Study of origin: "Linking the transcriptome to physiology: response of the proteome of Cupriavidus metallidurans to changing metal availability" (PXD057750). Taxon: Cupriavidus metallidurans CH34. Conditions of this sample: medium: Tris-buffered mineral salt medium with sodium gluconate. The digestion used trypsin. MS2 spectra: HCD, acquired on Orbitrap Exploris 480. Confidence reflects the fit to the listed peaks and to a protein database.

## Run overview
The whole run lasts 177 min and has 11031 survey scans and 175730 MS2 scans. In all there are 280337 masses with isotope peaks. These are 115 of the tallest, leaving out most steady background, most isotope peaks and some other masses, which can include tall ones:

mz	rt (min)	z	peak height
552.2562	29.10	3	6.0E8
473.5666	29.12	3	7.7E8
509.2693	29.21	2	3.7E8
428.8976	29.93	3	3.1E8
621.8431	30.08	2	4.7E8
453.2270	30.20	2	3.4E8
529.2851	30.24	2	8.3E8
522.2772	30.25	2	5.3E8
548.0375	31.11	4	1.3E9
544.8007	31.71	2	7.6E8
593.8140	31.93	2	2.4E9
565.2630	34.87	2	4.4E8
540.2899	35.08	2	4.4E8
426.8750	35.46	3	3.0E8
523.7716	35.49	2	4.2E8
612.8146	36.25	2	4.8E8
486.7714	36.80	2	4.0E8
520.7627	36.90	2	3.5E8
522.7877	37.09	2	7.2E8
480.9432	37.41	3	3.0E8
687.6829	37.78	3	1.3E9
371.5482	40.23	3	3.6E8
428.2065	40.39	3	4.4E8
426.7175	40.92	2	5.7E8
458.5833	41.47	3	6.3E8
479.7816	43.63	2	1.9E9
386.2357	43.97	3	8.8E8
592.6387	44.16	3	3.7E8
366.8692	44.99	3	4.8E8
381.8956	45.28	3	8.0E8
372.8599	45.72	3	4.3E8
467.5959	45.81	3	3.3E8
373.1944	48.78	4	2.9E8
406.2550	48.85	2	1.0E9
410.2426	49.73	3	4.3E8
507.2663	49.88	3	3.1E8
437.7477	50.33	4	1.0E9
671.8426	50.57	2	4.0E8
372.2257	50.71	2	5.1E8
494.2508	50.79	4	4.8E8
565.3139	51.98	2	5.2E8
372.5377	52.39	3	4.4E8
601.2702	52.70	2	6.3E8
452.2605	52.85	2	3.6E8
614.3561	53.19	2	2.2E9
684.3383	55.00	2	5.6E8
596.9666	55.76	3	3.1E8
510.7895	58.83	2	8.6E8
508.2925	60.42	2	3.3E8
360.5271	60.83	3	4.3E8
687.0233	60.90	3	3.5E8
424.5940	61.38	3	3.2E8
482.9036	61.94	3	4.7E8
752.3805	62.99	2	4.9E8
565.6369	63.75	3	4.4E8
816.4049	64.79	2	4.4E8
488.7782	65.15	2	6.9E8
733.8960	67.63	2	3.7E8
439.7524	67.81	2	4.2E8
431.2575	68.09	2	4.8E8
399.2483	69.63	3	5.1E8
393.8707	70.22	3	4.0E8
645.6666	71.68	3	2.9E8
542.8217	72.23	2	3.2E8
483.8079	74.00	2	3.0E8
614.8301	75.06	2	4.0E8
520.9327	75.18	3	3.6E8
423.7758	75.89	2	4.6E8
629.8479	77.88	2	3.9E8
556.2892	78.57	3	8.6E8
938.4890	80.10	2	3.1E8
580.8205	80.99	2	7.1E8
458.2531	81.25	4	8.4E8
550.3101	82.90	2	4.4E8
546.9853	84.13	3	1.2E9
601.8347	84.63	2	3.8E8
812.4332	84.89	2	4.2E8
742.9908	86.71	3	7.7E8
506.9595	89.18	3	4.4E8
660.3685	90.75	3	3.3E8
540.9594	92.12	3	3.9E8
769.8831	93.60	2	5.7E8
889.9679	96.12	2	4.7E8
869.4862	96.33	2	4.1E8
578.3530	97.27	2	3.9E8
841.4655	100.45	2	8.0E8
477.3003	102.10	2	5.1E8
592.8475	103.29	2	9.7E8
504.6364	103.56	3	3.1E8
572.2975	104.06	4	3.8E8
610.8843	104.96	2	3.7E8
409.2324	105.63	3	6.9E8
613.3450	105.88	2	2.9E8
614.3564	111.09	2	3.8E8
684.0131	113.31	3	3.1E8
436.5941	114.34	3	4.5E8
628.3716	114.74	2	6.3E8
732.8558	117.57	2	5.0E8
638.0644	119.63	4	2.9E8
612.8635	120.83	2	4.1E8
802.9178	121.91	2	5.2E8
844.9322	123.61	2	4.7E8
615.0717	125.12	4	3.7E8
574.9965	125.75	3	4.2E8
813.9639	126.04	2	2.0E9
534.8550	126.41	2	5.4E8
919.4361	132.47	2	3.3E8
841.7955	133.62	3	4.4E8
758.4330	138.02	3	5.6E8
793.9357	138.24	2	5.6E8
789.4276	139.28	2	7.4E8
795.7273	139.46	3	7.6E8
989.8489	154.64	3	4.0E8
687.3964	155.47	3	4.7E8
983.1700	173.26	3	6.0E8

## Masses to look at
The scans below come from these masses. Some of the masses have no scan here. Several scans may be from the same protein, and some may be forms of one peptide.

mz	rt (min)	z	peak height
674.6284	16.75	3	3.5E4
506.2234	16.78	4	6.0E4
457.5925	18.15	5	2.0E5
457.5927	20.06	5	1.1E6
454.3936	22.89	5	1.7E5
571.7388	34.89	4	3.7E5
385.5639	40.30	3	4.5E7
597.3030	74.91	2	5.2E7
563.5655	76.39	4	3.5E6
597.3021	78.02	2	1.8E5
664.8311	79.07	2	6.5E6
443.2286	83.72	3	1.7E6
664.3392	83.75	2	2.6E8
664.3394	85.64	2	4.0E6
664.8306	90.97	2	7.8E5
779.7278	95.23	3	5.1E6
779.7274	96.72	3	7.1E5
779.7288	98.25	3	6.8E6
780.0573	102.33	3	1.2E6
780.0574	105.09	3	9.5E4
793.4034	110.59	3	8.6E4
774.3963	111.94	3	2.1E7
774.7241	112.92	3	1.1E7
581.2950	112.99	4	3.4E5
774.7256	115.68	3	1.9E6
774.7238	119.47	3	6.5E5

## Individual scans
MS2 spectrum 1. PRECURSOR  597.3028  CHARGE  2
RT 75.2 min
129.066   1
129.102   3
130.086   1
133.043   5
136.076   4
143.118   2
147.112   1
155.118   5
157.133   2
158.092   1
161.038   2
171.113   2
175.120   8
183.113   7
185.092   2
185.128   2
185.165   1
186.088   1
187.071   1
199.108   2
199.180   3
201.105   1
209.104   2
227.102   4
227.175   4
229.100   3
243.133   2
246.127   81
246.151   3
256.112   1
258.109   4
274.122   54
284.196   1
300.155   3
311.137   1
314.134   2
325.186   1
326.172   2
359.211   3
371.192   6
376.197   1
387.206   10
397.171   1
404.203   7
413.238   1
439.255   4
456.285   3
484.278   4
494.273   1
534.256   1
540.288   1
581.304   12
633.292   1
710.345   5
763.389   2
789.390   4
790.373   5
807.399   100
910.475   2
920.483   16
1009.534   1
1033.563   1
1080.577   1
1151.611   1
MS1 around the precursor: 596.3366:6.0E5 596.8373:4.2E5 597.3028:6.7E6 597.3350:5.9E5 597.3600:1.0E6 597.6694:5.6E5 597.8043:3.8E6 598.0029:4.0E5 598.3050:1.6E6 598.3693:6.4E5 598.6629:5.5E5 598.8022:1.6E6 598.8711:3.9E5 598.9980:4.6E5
Putative IDs:
* C[Carbamidomethyl]LIPESTFAR | 99%
From: Isocitrate dehydrogenase [NADP] (icdA, Q1LGX5)
Peak identities: a1 = 133.04 | y1-17 = 158.09 | y1 = 175.12 | internal PE-28 = 199.11 | internal LI-28 = 199.18 | internal PE = 227.10 | internal LI = 227.18 | a2 = 246.13 | b2-18 = 256.11 | b2 = 274.12 | internal PES = 314.13 | a3 = 359.21 | y3-17 = 376.20 | b3 = 387.21 | y7^2 = 404.20 | y4 = 494.27 | y5 = 581.30 | internal PESTFA = 633.29 | y6 = 710.35 | y7-18 = 789.39 | y7-17 = 790.37 | y7 = 807.40 | y8 = 920.48 | y9 = 1033.56

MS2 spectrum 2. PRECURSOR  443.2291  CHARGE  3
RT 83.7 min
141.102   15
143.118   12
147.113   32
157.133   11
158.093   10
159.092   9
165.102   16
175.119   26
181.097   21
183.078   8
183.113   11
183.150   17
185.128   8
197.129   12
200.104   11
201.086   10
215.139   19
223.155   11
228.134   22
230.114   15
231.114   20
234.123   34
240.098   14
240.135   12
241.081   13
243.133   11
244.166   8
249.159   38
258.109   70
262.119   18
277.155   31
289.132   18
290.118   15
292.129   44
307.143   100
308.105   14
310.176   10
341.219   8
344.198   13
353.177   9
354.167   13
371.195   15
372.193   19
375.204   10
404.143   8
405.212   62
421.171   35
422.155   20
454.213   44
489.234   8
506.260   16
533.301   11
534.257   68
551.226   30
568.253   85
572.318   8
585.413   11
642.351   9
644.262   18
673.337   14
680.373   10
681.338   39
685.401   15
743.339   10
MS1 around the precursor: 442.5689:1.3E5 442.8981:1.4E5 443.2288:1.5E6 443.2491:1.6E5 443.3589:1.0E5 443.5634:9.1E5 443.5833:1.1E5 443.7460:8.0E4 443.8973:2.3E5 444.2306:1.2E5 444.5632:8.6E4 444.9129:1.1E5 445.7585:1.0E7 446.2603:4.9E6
Putative IDs:
* IYQEIINFC[Carbamidomethyl]K | 99%
From: Isocitrate dehydrogenase [NADP] (icdA, Q1LGX5)
Peak identities: y1 = 147.11 | a2 = 249.16 | b2 = 277.16 | y2-18 = 289.13 | y2-17 = 290.12 | y2 = 307.14 | internal IIN = 341.22 | internal QEI = 371.20 | internal INF = 375.20 | b3 = 405.21 | internal YQE = 421.17 | y3 = 454.21 | a4 = 506.26 | b4 = 534.26 | y4-17 = 551.23 | y4 = 568.25 | y5 = 681.34

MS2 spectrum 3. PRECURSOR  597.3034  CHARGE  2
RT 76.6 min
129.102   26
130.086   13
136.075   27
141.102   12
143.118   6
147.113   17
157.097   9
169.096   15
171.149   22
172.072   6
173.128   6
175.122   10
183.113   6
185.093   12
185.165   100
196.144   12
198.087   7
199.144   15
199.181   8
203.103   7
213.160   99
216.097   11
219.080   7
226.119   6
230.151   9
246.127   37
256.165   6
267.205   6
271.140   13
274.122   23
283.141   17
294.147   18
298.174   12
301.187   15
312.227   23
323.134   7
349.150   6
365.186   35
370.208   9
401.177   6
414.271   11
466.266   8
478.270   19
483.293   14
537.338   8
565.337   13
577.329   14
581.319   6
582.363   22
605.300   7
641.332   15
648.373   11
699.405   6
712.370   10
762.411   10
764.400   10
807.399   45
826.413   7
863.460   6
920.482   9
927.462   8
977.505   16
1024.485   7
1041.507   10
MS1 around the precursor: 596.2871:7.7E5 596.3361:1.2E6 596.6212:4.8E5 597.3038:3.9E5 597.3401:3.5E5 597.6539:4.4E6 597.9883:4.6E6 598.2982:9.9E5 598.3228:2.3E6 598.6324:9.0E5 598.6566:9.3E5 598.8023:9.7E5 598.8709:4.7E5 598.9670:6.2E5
Same precursor as scan 1. Shared peaks include scan 1's b2, y1, y7 and y8.
Putative IDs:
* C[Carbamidomethyl]LIPESTFAR | 90%
From: Isocitrate dehydrogenase [NADP] (icdA, Q1LGX5)
Peak identities: y1 = 175.12 | a2 = 246.13 | b2 = 274.12 | y7 = 807.40 | y8 = 920.48

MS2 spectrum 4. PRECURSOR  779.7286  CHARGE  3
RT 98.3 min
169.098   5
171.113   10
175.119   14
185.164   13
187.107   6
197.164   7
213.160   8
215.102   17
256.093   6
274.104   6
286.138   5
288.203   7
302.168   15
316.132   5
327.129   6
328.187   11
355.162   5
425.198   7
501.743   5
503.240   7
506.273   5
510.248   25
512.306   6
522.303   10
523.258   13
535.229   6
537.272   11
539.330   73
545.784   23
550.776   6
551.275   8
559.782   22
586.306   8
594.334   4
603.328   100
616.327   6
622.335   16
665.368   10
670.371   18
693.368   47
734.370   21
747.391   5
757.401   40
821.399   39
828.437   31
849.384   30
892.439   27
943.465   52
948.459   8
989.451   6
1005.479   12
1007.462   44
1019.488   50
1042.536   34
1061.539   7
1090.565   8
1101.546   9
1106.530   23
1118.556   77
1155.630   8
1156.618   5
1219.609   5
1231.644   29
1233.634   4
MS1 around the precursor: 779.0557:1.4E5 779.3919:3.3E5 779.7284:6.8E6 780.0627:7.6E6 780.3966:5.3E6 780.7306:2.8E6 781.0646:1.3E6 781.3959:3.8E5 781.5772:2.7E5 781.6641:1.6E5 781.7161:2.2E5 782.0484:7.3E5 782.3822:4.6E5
Putative IDs:
* GISNLHAPNDVIVDASMPAM[Oxidation]IR | 99%
From: Isocitrate dehydrogenase [NADP] (icdA, Q1LGX5)
Peak identities: internal AP = 169.10 | b2 = 171.11 | y1 = 175.12 | internal VI-28 = 185.16 | internal DV-28 = 187.11 | internal VI = 213.16 | internal DV = 215.10 | internal DAS-18 = 256.09 | internal DAS = 274.10 | internal VDA = 286.14 | y2 = 288.20 | y5^2 = 302.17 | internal SMP = 316.13 | internal PND = 327.13 | internal DVI = 328.19 | b4-17 = 355.16 | y4 = 506.27 | b10^2 = 510.25 | y5-64 = 539.33 | b11-18^2 = 550.78 | b11-17^2 = 551.28 | b11^2 = 559.78 | y5-17 = 586.31 | a6 = 594.33 | y5 = 603.33 | b12^2 = 616.33 | b6 = 622.34 | a7 = 665.37 | y6-64 = 670.37 | b7 = 693.37 | y6 = 734.37 | y7-64 = 757.40 | y7 = 821.40 | y8-64 = 828.44 | y8 = 892.44 | b19-17^2 = 943.47 | y9-18 = 989.45 | y9 = 1007.46 | b10 = 1019.49 | y10-64 = 1042.54 | a11 = 1090.57 | y10 = 1106.53 | b11 = 1118.56 | y11 = 1219.61 | b12 = 1231.64

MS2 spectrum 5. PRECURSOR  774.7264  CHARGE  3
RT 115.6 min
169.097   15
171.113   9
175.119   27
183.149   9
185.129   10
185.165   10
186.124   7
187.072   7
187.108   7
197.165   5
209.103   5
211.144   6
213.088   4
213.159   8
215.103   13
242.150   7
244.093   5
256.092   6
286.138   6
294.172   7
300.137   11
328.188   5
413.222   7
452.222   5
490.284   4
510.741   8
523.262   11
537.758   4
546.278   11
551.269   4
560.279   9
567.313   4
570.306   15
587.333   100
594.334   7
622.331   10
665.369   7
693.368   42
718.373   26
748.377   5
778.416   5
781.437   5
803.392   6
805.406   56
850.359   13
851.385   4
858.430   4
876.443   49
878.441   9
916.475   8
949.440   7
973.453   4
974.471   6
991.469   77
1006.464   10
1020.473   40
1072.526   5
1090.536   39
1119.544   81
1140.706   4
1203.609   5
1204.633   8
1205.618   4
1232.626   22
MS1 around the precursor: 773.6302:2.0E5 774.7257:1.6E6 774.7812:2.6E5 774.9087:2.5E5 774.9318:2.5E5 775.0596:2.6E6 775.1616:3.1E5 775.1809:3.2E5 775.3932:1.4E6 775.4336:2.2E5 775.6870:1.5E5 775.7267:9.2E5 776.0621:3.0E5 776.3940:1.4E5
Compared with scan 4, the neutral mass is about 15.01 Da lighter. Recurring here: that scan's b2, b6, b7 and y1.
Putative IDs:
* GISNLHAPN[Deamidated]DVIVDASMPAMIR | 95%
From: Isocitrate dehydrogenase [NADP] (icdA, Q1LGX5)
Peak identities: internal AP = 169.10 | b2 = 171.11 | y1 = 175.12 | internal VI-28 = 185.17 | internal DA = 187.07 | internal DV-28 = 187.11 | internal HA = 209.10 | internal PN[Deamidated] = 213.09 | internal VI = 213.16 | internal DV = 215.10 | internal VDA = 286.14 | y5^2 = 294.17 | internal MPA = 300.14 | internal DVI = 328.19 | internal PAMI = 413.22 | internal SNLH = 452.22 | y4 = 490.28 | b10^2 = 510.74 | b11-18^2 = 551.27 | b11^2 = 560.28 | y5-17 = 570.31 | y5 = 587.33 | a6 = 594.33 | b6 = 622.33 | a7 = 665.37 | b7 = 693.37 | y6 = 718.37 | y7 = 805.41 | y8-18 = 858.43 | y8 = 876.44 | y9-18 = 973.45 | y9 = 991.47 | b10 = 1020.47 | y10-18 = 1072.53 | y10 = 1090.54 | b11 = 1119.54 | a12 = 1204.63 | b12 = 1232.63

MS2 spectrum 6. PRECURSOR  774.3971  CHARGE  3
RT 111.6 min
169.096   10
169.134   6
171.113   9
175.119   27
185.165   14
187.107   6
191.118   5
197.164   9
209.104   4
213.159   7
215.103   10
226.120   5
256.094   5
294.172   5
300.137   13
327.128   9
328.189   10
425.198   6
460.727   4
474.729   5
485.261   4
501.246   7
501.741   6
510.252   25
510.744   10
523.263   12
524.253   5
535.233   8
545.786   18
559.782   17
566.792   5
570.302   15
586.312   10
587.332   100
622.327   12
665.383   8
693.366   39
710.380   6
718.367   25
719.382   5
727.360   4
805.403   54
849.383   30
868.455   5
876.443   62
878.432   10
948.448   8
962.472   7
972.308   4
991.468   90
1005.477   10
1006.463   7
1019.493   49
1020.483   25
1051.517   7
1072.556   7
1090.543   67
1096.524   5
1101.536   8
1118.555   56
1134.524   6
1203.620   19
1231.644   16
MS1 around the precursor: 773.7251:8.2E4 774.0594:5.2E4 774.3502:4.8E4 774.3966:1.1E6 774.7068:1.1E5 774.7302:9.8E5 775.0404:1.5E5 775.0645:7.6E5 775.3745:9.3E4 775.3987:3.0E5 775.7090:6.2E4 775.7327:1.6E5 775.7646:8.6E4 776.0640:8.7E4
Against scan 5, this peptide measures about 0.99 Da lighter. The peaks in common include scan 5's y1, y5, y5^2, y6, y7, y8, y9 and y10. Shifted by that mass, divided by the ion's charge: that scan's b10 to 1019.49, b10^2 to 510.25, b11 to 1118.56, b11^2 to 559.78, b12 to 1231.64.
Putative IDs:
* GISNLHAPNDVIVDASMPAMIR | 99%
From: Isocitrate dehydrogenase [NADP] (icdA, Q1LGX5)
Peak identities: internal AP = 169.10 | b2 = 171.11 | y1 = 175.12 | internal VI-28 = 185.17 | internal DV-28 = 187.11 | internal HA = 209.10 | internal VI = 213.16 | internal DV = 215.10 | y5^2 = 294.17 | internal MPA = 300.14 | internal PND = 327.13 | internal DVI = 328.19 | b10-18^2 = 501.25 | b10-17^2 = 501.74 | b10^2 = 510.25 | b11^2 = 559.78 | y5-17 = 570.30 | y5 = 587.33 | b6 = 622.33 | b7 = 693.37 | y6 = 718.37 | y7 = 805.40 | y8 = 876.44 | y9 = 991.47 | b10 = 1019.49 | y10 = 1090.54 | b11-17 = 1101.54 | b11 = 1118.56 | y11 = 1203.62 | b12 = 1231.64

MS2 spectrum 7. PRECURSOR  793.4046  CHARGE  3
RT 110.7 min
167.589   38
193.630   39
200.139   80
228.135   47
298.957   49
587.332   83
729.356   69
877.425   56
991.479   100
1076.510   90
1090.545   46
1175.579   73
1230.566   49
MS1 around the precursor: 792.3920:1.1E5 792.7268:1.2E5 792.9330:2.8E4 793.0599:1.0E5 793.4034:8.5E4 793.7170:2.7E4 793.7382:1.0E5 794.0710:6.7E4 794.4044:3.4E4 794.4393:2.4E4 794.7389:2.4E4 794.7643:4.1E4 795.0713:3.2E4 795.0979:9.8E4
Putative IDs:
* [Carbamidomethyl]-GISNLHAPNDVIVDASMPAMIR | 30%
* GISNLH[Carbamidomethyl]APNDVIVDASMPAMIR | 5%
The doubt is over which residue is modified.
From: Isocitrate dehydrogenase [NADP] (icdA, Q1LGX5), if the peptide is right
Peak identities, assuming the first: a2 = 200.14 | b2 = 228.14 | y5 = 587.33 | y9 = 991.48 | b10 = 1076.51 | y10 = 1090.55 | b11 = 1175.58

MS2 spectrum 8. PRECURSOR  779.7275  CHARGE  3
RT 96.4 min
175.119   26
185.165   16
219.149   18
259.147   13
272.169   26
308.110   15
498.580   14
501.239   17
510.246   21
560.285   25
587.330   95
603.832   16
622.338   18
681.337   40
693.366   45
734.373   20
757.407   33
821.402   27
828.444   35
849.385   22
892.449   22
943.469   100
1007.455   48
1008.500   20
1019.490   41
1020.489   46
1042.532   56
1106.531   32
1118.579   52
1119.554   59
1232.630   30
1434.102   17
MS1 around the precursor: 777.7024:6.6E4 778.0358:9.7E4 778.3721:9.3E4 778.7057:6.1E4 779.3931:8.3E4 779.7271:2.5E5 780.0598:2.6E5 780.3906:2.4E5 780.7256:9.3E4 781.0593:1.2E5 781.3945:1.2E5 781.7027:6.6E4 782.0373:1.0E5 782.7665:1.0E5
Same precursor as scan 4, but 2 min earlier. A modification may sit on another residue here, which would move the fragments between the two sites. Shared peaks include that scan's b10^2, b11, y1, y6, y7, y8, y9 and y10.
Putative IDs:
* GISNLHAPNDVIVDASM[Oxidation]PAMIR | 98%
From: Isocitrate dehydrogenase [NADP] (icdA, Q1LGX5)
Peak identities: y1 = 175.12 | b10-18^2 = 501.24 | b10^2 = 510.25 | y5 = 587.33 | b6 = 622.34 | b7 = 693.37 | y6 = 734.37 | y7 = 821.40 | y8-64 = 828.44 | y8 = 892.45 | y9-64 = 943.47 | y9 = 1007.46 | b10 = 1019.49 | b10 13C = 1020.49 | y10-64 = 1042.53 | y10 = 1106.53 | b11 = 1118.58

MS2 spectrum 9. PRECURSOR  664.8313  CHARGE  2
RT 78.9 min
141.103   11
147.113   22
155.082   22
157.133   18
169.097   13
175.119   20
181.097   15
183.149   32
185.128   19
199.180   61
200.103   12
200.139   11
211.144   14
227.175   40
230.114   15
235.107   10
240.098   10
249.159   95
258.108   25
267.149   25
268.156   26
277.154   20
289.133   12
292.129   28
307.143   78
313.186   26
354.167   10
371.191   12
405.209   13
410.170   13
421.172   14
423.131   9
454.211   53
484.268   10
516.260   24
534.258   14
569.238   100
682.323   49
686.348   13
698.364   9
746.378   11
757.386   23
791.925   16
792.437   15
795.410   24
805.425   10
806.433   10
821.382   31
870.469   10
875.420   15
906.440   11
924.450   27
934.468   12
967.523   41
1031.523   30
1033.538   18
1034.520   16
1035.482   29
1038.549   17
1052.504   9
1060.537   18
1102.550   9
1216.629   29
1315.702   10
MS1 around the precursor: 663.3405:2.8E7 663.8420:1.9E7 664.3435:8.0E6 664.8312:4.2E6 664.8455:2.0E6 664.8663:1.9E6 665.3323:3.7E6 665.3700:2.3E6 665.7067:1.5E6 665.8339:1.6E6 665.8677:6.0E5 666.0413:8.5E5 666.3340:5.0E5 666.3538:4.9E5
Relative to scan 2, this peptide measures about 0.98 Da heavier. Shared peaks include scan 2's b2, b3, b4, y1, y2 and y3. Moved by the same mass: scan 2's y4 to 569.24, y5 to 682.32.
Putative IDs:
* IYQEIIN[Deamidated]FC[Carbamidomethyl]K | 99%
From: Isocitrate dehydrogenase [NADP] (icdA, Q1LGX5)
Peak identities: y1 = 147.11 | a2 = 249.16 | b2 = 277.15 | y2-18 = 289.13 | y2 = 307.14 | internal QEI = 371.19 | b3 = 405.21 | internal YQE = 421.17 | internal N[Deamidated]FC[Carbamidomethyl] = 423.13 | y3 = 454.21 | b4 = 534.26 | y4 = 569.24 | y5 = 682.32 | y6 = 795.41 | y7-18 = 906.44 | y7 = 924.45 | y8-17 = 1035.48 | y8 = 1052.50

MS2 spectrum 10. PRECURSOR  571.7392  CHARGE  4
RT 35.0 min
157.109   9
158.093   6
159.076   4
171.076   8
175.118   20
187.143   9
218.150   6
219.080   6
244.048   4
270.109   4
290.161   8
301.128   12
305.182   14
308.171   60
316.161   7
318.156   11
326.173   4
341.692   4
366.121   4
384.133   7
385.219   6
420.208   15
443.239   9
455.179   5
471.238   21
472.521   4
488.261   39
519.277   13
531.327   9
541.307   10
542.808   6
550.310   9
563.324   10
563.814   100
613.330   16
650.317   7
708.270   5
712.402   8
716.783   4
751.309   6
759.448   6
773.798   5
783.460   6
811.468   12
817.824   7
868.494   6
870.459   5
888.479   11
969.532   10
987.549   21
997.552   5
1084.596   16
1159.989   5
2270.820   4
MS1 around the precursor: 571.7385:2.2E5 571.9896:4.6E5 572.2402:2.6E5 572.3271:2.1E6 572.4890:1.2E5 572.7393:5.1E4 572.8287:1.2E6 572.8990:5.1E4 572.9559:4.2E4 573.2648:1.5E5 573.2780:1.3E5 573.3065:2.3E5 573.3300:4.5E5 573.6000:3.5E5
Putative IDs:
* DMHAC[Carbamidomethyl]HEHRPEM[Oxidation]AM[Oxidation]VDSAK | 45%
* DM[Oxidation]HAC[Carbamidomethyl]HEHRPEM[Oxidation]AMVDSAK | 40%
The doubt is over which residue is modified.
From: Isocitrate dehydrogenase [NADP] (icdA, Q1LGX5)
Peak identities, assuming the first: y2 = 218.15 | a2 = 219.08 | y3 = 305.18 | b3-18 = 366.12 | b3 = 384.13 | y4 = 420.21 | y5 = 519.28

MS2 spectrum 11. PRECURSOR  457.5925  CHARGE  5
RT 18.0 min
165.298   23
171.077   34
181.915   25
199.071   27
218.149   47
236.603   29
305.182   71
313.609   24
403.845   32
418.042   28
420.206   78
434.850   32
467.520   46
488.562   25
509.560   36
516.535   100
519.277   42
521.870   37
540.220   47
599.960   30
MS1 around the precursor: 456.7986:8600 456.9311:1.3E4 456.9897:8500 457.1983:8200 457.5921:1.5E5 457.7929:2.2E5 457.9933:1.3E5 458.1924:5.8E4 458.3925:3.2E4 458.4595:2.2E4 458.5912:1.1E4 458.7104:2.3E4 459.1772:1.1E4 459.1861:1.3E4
Putative IDs:
* DMHAC[Carbamidomethyl]HEHRPEM[Oxidation]AM[Oxidation]VDSAK | 40%
* DM[Oxidation]HAC[Carbamidomethyl]HEHRPEMAM[Oxidation]VDSAK | 25%
* DM[Oxidation]HAC[Carbamidomethyl]HEHRPEM[Oxidation]AMVDSAK | 20%
The doubt is over which residue is modified.
From: Isocitrate dehydrogenase [NADP] (icdA, Q1LGX5)
Peak identities, assuming the first: y2 = 218.15 | y3 = 305.18 | y4 = 420.21 | b11^3 = 467.52 | b12^3 = 516.54 | y5 = 519.28 | b13^3 = 540.22

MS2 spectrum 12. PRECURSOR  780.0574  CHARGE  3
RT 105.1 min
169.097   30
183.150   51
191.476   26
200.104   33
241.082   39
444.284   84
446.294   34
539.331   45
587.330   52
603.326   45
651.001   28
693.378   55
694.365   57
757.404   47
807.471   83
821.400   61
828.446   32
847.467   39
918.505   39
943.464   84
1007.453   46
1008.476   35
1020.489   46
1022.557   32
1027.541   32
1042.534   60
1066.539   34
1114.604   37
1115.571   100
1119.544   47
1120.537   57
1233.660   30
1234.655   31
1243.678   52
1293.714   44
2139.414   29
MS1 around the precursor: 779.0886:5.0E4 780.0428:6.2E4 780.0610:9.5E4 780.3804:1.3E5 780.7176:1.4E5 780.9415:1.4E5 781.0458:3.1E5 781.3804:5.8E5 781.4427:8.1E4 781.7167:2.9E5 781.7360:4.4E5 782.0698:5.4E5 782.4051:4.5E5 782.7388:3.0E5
Putative IDs:
* GISN[Deamidated]LHAPNDVIVDASMPAM[Oxidation]IR | 35%
* GISNLHAPN[Deamidated]DVIVDASM[Oxidation]PAMIR | 30%
* GISN[Deamidated]LHAPNDVIVDASM[Oxidation]PAMIR | 20%
The doubt is over which residue is modified.
From: Isocitrate dehydrogenase [NADP] (icdA, Q1LGX5)
Peak identities, assuming the first: y5-64 = 539.33 | y5 = 603.33 | b7 = 694.37 | y7-64 = 757.40 | y7 = 821.40 | b19-18^2 = 943.46 | y9 = 1007.45 | b10 = 1020.49 | y10-64 = 1042.53 | b11 = 1119.54

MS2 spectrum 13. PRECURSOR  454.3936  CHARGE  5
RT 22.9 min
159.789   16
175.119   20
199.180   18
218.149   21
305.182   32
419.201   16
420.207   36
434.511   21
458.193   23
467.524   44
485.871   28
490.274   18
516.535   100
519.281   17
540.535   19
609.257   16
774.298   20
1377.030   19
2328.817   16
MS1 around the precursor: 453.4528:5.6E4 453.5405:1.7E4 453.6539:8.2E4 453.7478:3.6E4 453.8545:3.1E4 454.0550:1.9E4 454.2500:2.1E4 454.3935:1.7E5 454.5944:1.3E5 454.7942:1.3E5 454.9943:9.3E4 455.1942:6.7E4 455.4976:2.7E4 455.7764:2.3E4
Putative IDs:
* DMHAC[Carbamidomethyl]HEHRPEM[Oxidation]AMVDSAK | 50%
* DM[Oxidation]HAC[Carbamidomethyl]HEHRPEMAMVDSAK | 40%
The doubt is over which residue is modified.
From: Isocitrate dehydrogenase [NADP] (icdA, Q1LGX5)
Peak identities, assuming the first: y2 = 218.15 | y3 = 305.18 | y4 = 420.21 | b11^3 = 467.52 | b12^3 = 516.54 | y5 = 519.28 | b12^2 = 774.30

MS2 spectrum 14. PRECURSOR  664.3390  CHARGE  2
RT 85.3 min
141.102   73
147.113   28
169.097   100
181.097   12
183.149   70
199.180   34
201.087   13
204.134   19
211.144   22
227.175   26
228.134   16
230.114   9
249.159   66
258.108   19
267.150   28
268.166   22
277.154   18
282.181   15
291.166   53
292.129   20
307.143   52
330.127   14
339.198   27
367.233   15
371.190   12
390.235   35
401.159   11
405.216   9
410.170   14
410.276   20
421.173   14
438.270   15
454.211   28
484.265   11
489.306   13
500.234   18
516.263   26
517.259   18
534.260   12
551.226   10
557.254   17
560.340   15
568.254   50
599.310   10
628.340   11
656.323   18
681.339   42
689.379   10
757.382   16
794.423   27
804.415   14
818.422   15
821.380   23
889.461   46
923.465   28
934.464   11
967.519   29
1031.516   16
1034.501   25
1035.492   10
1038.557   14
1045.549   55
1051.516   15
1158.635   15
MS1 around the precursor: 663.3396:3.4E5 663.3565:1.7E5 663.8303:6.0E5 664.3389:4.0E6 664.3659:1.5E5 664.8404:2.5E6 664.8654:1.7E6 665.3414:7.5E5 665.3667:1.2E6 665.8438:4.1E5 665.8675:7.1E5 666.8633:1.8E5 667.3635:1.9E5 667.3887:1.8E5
The same neutral mass as scan 2, in a different charge state, but 2 min later. Recurring here: scan 2's b2, b3, b4, y1, y2, y3, y4 and y5.
Putative IDs:
* IYQEIINFC[Carbamidomethyl]K | 99%
From: Isocitrate dehydrogenase [NADP] (icdA, Q1LGX5)
Peak identities: y1 = 147.11 | a2 = 249.16 | b2 = 277.15 | y2 = 307.14 | internal QEI = 371.19 | b3 = 405.22 | internal YQE = 421.17 | y3 = 454.21 | y8-18^2 = 517.26 | b4 = 534.26 | y4-17 = 551.23 | y4 = 568.25 | y5 = 681.34 | y6 = 794.42 | y7 = 923.47 | y8-17 = 1034.50 | y8 = 1051.52

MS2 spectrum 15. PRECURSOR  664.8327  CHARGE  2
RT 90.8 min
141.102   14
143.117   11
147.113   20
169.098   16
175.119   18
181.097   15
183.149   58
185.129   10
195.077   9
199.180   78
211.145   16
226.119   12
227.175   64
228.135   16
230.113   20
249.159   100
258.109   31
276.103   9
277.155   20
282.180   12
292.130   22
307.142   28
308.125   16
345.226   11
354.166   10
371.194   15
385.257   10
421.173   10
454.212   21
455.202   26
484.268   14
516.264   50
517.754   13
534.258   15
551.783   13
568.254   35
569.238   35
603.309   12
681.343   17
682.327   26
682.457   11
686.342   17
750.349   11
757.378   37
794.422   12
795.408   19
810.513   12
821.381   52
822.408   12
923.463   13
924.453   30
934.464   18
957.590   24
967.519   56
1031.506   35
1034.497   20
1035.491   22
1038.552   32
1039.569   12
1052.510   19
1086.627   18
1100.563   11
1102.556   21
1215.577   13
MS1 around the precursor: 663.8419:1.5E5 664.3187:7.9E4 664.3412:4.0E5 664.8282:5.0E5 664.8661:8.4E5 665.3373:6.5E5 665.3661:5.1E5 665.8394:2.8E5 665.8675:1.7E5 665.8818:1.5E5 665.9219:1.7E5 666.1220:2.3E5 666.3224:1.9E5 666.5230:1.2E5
The same precursor as scan 9, but 12 min later. Recurring here: scan 9's y1, y2, y3, y4, y5, y6, y7 and y8.
Putative IDs:
* IYQEIIN[Deamidated]FC[Carbamidomethyl]K | 95%
From: Isocitrate dehydrogenase [NADP] (icdA, Q1LGX5)
Peak identities: y1 = 147.11 | a2 = 249.16 | b2 = 277.16 | y2 = 307.14 | internal QEI = 371.19 | internal YQE = 421.17 | y3 = 454.21 | y8-18^2 = 517.75 | b4 = 534.26 | y4 = 569.24 | y5 = 682.33 | y6 = 795.41 | y7 = 924.45 | y8-18 = 1034.50 | y8-17 = 1035.49 | y8 = 1052.51 | y9 = 1215.58

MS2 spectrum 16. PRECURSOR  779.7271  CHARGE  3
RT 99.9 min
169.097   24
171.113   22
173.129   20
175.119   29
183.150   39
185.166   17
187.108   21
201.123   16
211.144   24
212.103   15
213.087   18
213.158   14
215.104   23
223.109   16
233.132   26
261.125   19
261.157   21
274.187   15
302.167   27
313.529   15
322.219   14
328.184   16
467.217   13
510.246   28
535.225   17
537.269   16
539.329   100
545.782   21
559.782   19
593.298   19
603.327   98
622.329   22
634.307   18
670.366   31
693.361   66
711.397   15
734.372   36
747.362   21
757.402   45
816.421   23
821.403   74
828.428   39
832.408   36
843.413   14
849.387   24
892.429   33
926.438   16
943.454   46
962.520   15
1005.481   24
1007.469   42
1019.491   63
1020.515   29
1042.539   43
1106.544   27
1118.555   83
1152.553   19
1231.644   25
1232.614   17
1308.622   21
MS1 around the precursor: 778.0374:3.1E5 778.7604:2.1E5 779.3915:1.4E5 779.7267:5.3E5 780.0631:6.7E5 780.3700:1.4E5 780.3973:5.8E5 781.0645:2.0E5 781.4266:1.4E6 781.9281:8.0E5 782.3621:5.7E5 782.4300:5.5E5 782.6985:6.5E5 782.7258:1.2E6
Same precursor as scan 8, but 3 min later. A modification may sit on another residue here, which would move the fragments between the two sites. Recurring here: that scan's b10^2, b11, y1, y6, y7, y8, y9 and y10.
Putative IDs:
* GISNLHAPNDVIVDASMPAM[Oxidation]IR | 99%
From: Isocitrate dehydrogenase [NADP] (icdA, Q1LGX5)
Peak identities: internal AP = 169.10 | b2 = 171.11 | internal IS-28 = 173.13 | y1 = 175.12 | internal VI-28 = 185.17 | internal DV-28 = 187.11 | internal IS = 201.12 | internal PN = 212.10 | internal VI = 213.16 | internal DV = 215.10 | internal M[Oxidation]I-28 = 233.13 | internal M[Oxidation]I = 261.13 | y5^2 = 302.17 | internal DVI = 328.18 | b10^2 = 510.25 | y5-64 = 539.33 | b11^2 = 559.78 | y5 = 603.33 | b6 = 622.33 | y6-64 = 670.37 | b7 = 693.36 | y6 = 734.37 | y7-64 = 757.40 | y7 = 821.40 | y8 = 892.43 | b19-17^2 = 943.45 | y9 = 1007.47 | b10 = 1019.49 | y10-64 = 1042.54 | y10 = 1106.54 | b11 = 1118.56 | b12 = 1231.64

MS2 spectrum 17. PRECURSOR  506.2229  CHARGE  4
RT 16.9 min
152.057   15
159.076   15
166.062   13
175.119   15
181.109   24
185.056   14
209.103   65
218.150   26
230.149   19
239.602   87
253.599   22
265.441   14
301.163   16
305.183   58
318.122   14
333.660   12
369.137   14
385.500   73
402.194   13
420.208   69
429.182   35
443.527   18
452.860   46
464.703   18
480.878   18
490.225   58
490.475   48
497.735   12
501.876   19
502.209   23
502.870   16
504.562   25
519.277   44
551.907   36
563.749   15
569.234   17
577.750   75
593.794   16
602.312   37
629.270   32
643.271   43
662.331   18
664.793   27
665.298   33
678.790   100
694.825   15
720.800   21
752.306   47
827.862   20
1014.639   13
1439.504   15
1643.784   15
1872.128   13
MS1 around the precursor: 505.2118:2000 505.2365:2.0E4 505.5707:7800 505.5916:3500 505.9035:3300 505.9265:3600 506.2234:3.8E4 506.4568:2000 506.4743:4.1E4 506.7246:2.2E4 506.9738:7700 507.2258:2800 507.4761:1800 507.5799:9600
Putative IDs:
* HAC[Carbamidomethyl]HEHRPEMAM[Oxidation]VDSAK | 99%
From: Isocitrate dehydrogenase [NADP] (icdA, Q1LGX5)
Peak identities: internal SA = 159.08 | a2 = 181.11 | b2 = 209.10 | y2 = 218.15 | b4^2 = 253.60 | y3 = 305.18 | b5^2 = 318.12 | y6^2 = 333.66 | b3 = 369.14 | b9^3 = 385.50 | y4-18 = 402.19 | y4 = 420.21 | b10^3 = 429.18 | b11^3 = 452.86 | b7^2 = 464.70 | parent-64^4 = 490.23 | parent-64^4 13C = 490.48 | b12^3 = 501.88 | b12^3 13C = 502.21 | y5 = 519.28 | b9-17^2 = 569.23 | b9^2 = 577.75 | y6-64 = 602.31 | b10^2 = 643.27 | b11^2 = 678.79 | b12^2 = 752.31

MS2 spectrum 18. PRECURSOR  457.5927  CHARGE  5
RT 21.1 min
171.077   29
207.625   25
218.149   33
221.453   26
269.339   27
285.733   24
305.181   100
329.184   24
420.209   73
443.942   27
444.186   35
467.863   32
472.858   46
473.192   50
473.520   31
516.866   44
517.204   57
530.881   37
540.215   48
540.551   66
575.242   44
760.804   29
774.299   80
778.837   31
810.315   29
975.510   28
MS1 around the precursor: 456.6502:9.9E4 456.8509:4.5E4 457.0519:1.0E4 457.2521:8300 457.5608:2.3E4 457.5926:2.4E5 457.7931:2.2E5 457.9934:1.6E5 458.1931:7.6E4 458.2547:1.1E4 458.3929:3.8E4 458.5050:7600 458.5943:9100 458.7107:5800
Relative to scan 17, the neutral mass is about 262.06 Da heavier. The peaks in common include scan 17's y2, y3 and y4. Shifted by that mass, divided by the ion's charge: that scan's b10^2 to 774.30 (b12^2 here), b11^3 to 540.22 (b13^3 here).
Putative IDs:
* DMHAC[Carbamidomethyl]HEHRPEM[Oxidation]AM[Oxidation]VDSAK | 50%
* DM[Oxidation]HAC[Carbamidomethyl]HEHRPEMAM[Oxidation]VDSAK | 40%
The doubt is over which residue is modified.
From: Isocitrate dehydrogenase [NADP] (icdA, Q1LGX5)
Peak identities, assuming the first: y2 = 218.15 | y3 = 305.18 | y4 = 420.21 | b13^3 = 540.22 | b13^3 13C = 540.55 | b12^2 = 774.30

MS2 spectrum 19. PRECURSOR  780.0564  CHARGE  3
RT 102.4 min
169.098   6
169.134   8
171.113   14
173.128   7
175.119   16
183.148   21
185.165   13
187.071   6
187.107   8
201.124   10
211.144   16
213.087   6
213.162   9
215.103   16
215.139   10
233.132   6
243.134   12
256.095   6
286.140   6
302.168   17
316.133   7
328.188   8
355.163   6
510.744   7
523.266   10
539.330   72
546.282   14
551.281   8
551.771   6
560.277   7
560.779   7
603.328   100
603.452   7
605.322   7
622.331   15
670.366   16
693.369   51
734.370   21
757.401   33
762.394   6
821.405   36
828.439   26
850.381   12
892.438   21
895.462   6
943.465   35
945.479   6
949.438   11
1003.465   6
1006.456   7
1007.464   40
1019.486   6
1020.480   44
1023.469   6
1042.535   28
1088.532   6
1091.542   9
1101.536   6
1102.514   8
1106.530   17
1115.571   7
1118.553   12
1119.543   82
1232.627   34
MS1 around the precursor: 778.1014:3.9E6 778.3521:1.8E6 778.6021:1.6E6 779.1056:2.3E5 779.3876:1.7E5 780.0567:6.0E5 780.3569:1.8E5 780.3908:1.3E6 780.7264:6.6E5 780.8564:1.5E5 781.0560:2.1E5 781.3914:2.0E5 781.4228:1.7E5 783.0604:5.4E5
Compared with scan 4, the neutral mass is about 0.98 Da heavier. Recurring here: that scan's y1, y5, y5^2, y6, y7, y8, y9 and y10. Moved by the same mass, divided by the ion's charge: that scan's b10 to 1020.48, b10^2 to 510.74, b11 to 1119.54, b11^2 to 560.28, b12 to 1232.63.
Putative IDs:
* GISNLHAPN[Deamidated]DVIVDASMPAM[Oxidation]IR | 90%
From: Isocitrate dehydrogenase [NADP] (icdA, Q1LGX5)
Peak identities: internal AP = 169.10 | b2 = 171.11 | internal IS-28 = 173.13 | y1 = 175.12 | internal VI-28 = 185.17 | internal DA = 187.07 | internal DV-28 = 187.11 | internal IS = 201.12 | internal PN[Deamidated] = 213.09 | internal VI = 213.16 | internal DV = 215.10 | internal VDA = 286.14 | y5^2 = 302.17 | internal SMP = 316.13 | internal DVI = 328.19 | b4-17 = 355.16 | b10^2 = 510.74 | y5-64 = 539.33 | b11^2 = 560.28 | b11^2 13C = 560.78 | y5 = 603.33 | b6 = 622.33 | y6-64 = 670.37 | b7 = 693.37 | y6 = 734.37 | y7-64 = 757.40 | y7 = 821.41 | y8-64 = 828.44 | y8 = 892.44 | b19-18^2 = 943.47 | y9 = 1007.46 | b10 = 1020.48 | y10-64 = 1042.54 | y10-18 = 1088.53 | a11 = 1091.54 | b11-18 = 1101.54 | b11-17 = 1102.51 | y10 = 1106.53 | b11 = 1119.54 | b12 = 1232.63

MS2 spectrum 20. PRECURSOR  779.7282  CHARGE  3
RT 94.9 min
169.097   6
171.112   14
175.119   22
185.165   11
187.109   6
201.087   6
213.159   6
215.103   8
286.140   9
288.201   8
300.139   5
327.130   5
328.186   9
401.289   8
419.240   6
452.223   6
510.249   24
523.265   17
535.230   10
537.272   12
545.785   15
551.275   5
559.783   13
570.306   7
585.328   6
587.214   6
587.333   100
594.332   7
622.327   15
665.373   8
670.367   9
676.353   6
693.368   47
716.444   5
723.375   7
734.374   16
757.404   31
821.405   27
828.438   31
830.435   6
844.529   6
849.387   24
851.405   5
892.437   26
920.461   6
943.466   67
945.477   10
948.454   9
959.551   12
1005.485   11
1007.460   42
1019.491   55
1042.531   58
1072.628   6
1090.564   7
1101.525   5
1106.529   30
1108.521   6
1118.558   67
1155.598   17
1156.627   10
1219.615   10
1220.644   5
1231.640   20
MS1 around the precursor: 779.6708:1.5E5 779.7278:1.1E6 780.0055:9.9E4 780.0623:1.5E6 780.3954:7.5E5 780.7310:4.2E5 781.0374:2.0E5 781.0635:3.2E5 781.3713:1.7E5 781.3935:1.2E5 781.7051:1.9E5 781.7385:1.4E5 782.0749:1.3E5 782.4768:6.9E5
The same precursor as scan 4, but 3 min earlier. A modification may sit on another residue here, which would move the fragments between the two sites. Shared peaks include scan 4's y1, y2, y6, y7, y8, y9, y10 and y11.
Putative IDs:
* GISNLHAPNDVIVDASM[Oxidation]PAMIR | 99%
From: Isocitrate dehydrogenase [NADP] (icdA, Q1LGX5)
Peak identities: internal AP = 169.10 | b2 = 171.11 | y1 = 175.12 | internal VI-28 = 185.17 | internal DV-28 = 187.11 | internal VI = 213.16 | internal DV = 215.10 | internal VDA = 286.14 | y2 = 288.20 | internal PAM = 300.14 | internal PND = 327.13 | internal DVI = 328.19 | y3 = 419.24 | internal SNLH = 452.22 | b10^2 = 510.25 | b11-17^2 = 551.28 | b11^2 = 559.78 | y5-17 = 570.31 | y5 = 587.33 | a6 = 594.33 | b6 = 622.33 | a7 = 665.37 | y6-64 = 670.37 | b7 = 693.37 | b14^2 = 723.38 | y6 = 734.37 | y7-64 = 757.40 | y7 = 821.41 | y8-64 = 828.44 | y8 = 892.44 | y9-64 = 943.47 | y9 = 1007.46 | b10 = 1019.49 | y10-64 = 1042.53 | a11 = 1090.56 | b11-17 = 1101.53 | y10 = 1106.53 | b11 = 1118.56 | y11 = 1219.62 | b12 = 1231.64

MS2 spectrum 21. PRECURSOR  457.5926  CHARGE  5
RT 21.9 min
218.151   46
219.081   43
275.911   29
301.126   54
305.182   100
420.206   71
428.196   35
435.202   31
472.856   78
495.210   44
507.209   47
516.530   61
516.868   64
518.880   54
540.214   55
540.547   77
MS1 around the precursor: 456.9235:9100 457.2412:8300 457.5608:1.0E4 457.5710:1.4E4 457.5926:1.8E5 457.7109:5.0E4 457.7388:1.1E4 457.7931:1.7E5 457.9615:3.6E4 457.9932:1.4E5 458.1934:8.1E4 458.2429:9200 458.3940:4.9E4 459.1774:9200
Putative IDs:
* DMHAC[Carbamidomethyl]HEHRPEM[Oxidation]AM[Oxidation]VDSAK | 40%
* DM[Oxidation]HAC[Carbamidomethyl]HEHRPEMAM[Oxidation]VDSAK | 30%
* DM[Oxidation]HAC[Carbamidomethyl]HEHRPEM[Oxidation]AMVDSAK | 20%
The doubt is over which residue is modified.
From: Isocitrate dehydrogenase [NADP] (icdA, Q1LGX5)
Peak identities, assuming the first: y2 = 218.15 | a2 = 219.08 | y3 = 305.18 | y4 = 420.21 | y9^2 = 507.21 | b12^3 = 516.53 | b12^3 13C = 516.87 | b13^3 = 540.21 | b13^3 13C = 540.55

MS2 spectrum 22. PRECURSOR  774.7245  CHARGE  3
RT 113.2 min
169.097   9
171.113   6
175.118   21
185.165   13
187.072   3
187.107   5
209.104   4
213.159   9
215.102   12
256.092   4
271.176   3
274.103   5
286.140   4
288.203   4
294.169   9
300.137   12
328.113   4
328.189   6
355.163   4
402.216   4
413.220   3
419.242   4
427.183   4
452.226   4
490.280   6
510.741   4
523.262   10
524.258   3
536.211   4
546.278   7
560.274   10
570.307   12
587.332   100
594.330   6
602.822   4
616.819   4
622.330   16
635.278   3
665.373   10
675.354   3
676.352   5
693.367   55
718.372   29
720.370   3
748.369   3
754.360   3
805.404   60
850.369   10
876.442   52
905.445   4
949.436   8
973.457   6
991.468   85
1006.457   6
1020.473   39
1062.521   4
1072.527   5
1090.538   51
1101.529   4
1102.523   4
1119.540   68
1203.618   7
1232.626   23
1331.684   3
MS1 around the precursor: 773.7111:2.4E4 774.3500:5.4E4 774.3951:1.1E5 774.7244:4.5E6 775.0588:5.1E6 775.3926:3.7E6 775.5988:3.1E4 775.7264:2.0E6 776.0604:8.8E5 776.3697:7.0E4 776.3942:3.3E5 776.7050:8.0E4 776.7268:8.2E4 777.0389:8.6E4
The same precursor as scan 5, but 2 min earlier. The peaks in common include that scan's y4, y5, y5^2, y6, y7, y8, y9 and y10.
Putative IDs:
* GISNLHAPN[Deamidated]DVIVDASMPAMIR | 95%
From: Isocitrate dehydrogenase [NADP] (icdA, Q1LGX5)
Peak identities: internal AP = 169.10 | b2 = 171.11 | y1 = 175.12 | internal VI-28 = 185.17 | internal DA = 187.07 | internal DV-28 = 187.11 | internal HA = 209.10 | internal VI = 213.16 | internal DV = 215.10 | internal DAS-18 = 256.09 | y2-17 = 271.18 | internal DAS = 274.10 | internal VDA = 286.14 | y2 = 288.20 | y5^2 = 294.17 | internal MPA = 300.14 | internal PN[Deamidated]D = 328.11 | internal DVI = 328.19 | b4-17 = 355.16 | y3-17 = 402.22 | internal PAMI = 413.22 | y3 = 419.24 | internal PN[Deamidated]DV = 427.18 | internal SNLH = 452.23 | y4 = 490.28 | b10^2 = 510.74 | b11^2 = 560.27 | y5-17 = 570.31 | y5 = 587.33 | b12^2 = 616.82 | b6 = 622.33 | a7 = 665.37 | b7-18 = 675.35 | b7 = 693.37 | y6 = 718.37 | y7 = 805.40 | y8 = 876.44 | b9 = 905.45 | y9-18 = 973.46 | y9 = 991.47 | b10 = 1020.47 | y10-18 = 1072.53 | y10 = 1090.54 | b11-18 = 1101.53 | b11-17 = 1102.52 | b11 = 1119.54 | y11 = 1203.62 | b12 = 1232.63 | b13 = 1331.68

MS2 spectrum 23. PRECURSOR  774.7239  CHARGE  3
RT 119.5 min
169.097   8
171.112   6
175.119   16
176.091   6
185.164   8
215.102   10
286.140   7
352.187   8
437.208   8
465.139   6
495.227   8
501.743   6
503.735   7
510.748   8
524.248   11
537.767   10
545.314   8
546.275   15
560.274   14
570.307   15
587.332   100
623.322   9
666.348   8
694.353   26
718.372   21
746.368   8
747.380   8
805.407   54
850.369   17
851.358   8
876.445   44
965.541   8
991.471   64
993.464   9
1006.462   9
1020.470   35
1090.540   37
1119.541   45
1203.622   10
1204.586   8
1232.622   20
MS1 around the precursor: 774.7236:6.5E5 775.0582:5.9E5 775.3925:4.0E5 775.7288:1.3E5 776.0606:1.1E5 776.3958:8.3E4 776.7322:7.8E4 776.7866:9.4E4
Same precursor as scan 22, but 6 min later. A modification may sit on another residue here, which would move the fragments between the two sites. Recurring here: that scan's y1, y5, y6, y7, y8, y9, y10 and y11.
Putative IDs:
* GISN[Deamidated]LHAPNDVIVDASMPAMIR | 90%
From: Isocitrate dehydrogenase [NADP] (icdA, Q1LGX5)
Peak identities: internal AP = 169.10 | b2 = 171.11 | y1 = 175.12 | internal DV = 215.10 | internal VDA = 286.14 | b10-18^2 = 501.74 | b10^2 = 510.75 | b11^2 = 560.27 | y5-17 = 570.31 | y5 = 587.33 | b6 = 623.32 | b13^2 = 666.35 | b7 = 694.35 | y6 = 718.37 | y7 = 805.41 | y8 = 876.45 | y9 = 991.47 | b10 = 1020.47 | y10 = 1090.54 | b11 = 1119.54 | y11 = 1203.62 | b12 = 1232.62

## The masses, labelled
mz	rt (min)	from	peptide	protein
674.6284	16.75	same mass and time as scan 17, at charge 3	HAC[Carbamidomethyl]HEHRPEMAM[Oxidation]VDSAK	icdA
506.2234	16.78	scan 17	HAC[Carbamidomethyl]HEHRPEMAM[Oxidation]VDSAK	icdA
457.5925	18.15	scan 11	DMHAC[Carbamidomethyl]HEHRPEM[Oxidation]AM[Oxidation]VDSAK (site uncertain)	icdA
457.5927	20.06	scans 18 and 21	DMHAC[Carbamidomethyl]HEHRPEM[Oxidation]AM[Oxidation]VDSAK (site uncertain)	icdA
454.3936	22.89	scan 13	DMHAC[Carbamidomethyl]HEHRPEM[Oxidation]AMVDSAK (site uncertain)	icdA
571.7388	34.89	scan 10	DMHAC[Carbamidomethyl]HEHRPEM[Oxidation]AM[Oxidation]VDSAK (site uncertain)	icdA
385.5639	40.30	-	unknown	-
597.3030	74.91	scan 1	C[Carbamidomethyl]LIPESTFAR	icdA
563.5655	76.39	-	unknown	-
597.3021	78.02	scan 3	C[Carbamidomethyl]LIPESTFAR	icdA
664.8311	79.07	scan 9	IYQEIIN[Deamidated]FC[Carbamidomethyl]K	icdA
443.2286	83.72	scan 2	IYQEIINFC[Carbamidomethyl]K	icdA
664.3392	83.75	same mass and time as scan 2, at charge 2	IYQEIINFC[Carbamidomethyl]K	icdA
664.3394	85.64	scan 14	IYQEIINFC[Carbamidomethyl]K	icdA
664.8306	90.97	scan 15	IYQEIIN[Deamidated]FC[Carbamidomethyl]K	icdA
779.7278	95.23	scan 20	GISNLHAPNDVIVDASM[Oxidation]PAMIR	icdA
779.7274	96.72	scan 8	GISNLHAPNDVIVDASM[Oxidation]PAMIR	icdA
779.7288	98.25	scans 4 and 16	GISNLHAPNDVIVDASMPAM[Oxidation]IR	icdA
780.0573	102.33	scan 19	GISNLHAPN[Deamidated]DVIVDASMPAM[Oxidation]IR	icdA
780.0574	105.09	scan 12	GISN[Deamidated]LHAPNDVIVDASMPAM[Oxidation]IR (site uncertain)	icdA
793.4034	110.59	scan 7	[Carbamidomethyl]-GISNLHAPNDVIVDASMPAMIR (only a guess)	icdA, if the peptide is right
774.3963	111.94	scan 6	GISNLHAPNDVIVDASMPAMIR	icdA
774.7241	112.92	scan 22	GISNLHAPN[Deamidated]DVIVDASMPAMIR	icdA
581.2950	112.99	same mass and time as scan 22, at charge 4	GISNLHAPN[Deamidated]DVIVDASMPAMIR	icdA
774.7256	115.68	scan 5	GISNLHAPN[Deamidated]DVIVDASMPAMIR	icdA
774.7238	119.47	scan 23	GISN[Deamidated]LHAPNDVIVDASMPAMIR	icdA

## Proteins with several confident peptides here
- Scans 1, 2, 3, 4, 5, 6, 8, 9, 10, 11, 12, 13, 14, 15, 16, 17, 18, 19, 20, 21, 22 and 23: 5 peptides of Isocitrate dehydrogenase [NADP] (icdA, Q1LGX5). These scans cover residues 320-360 and 377-396 of its 747 residues. Scan 7 may belong here too.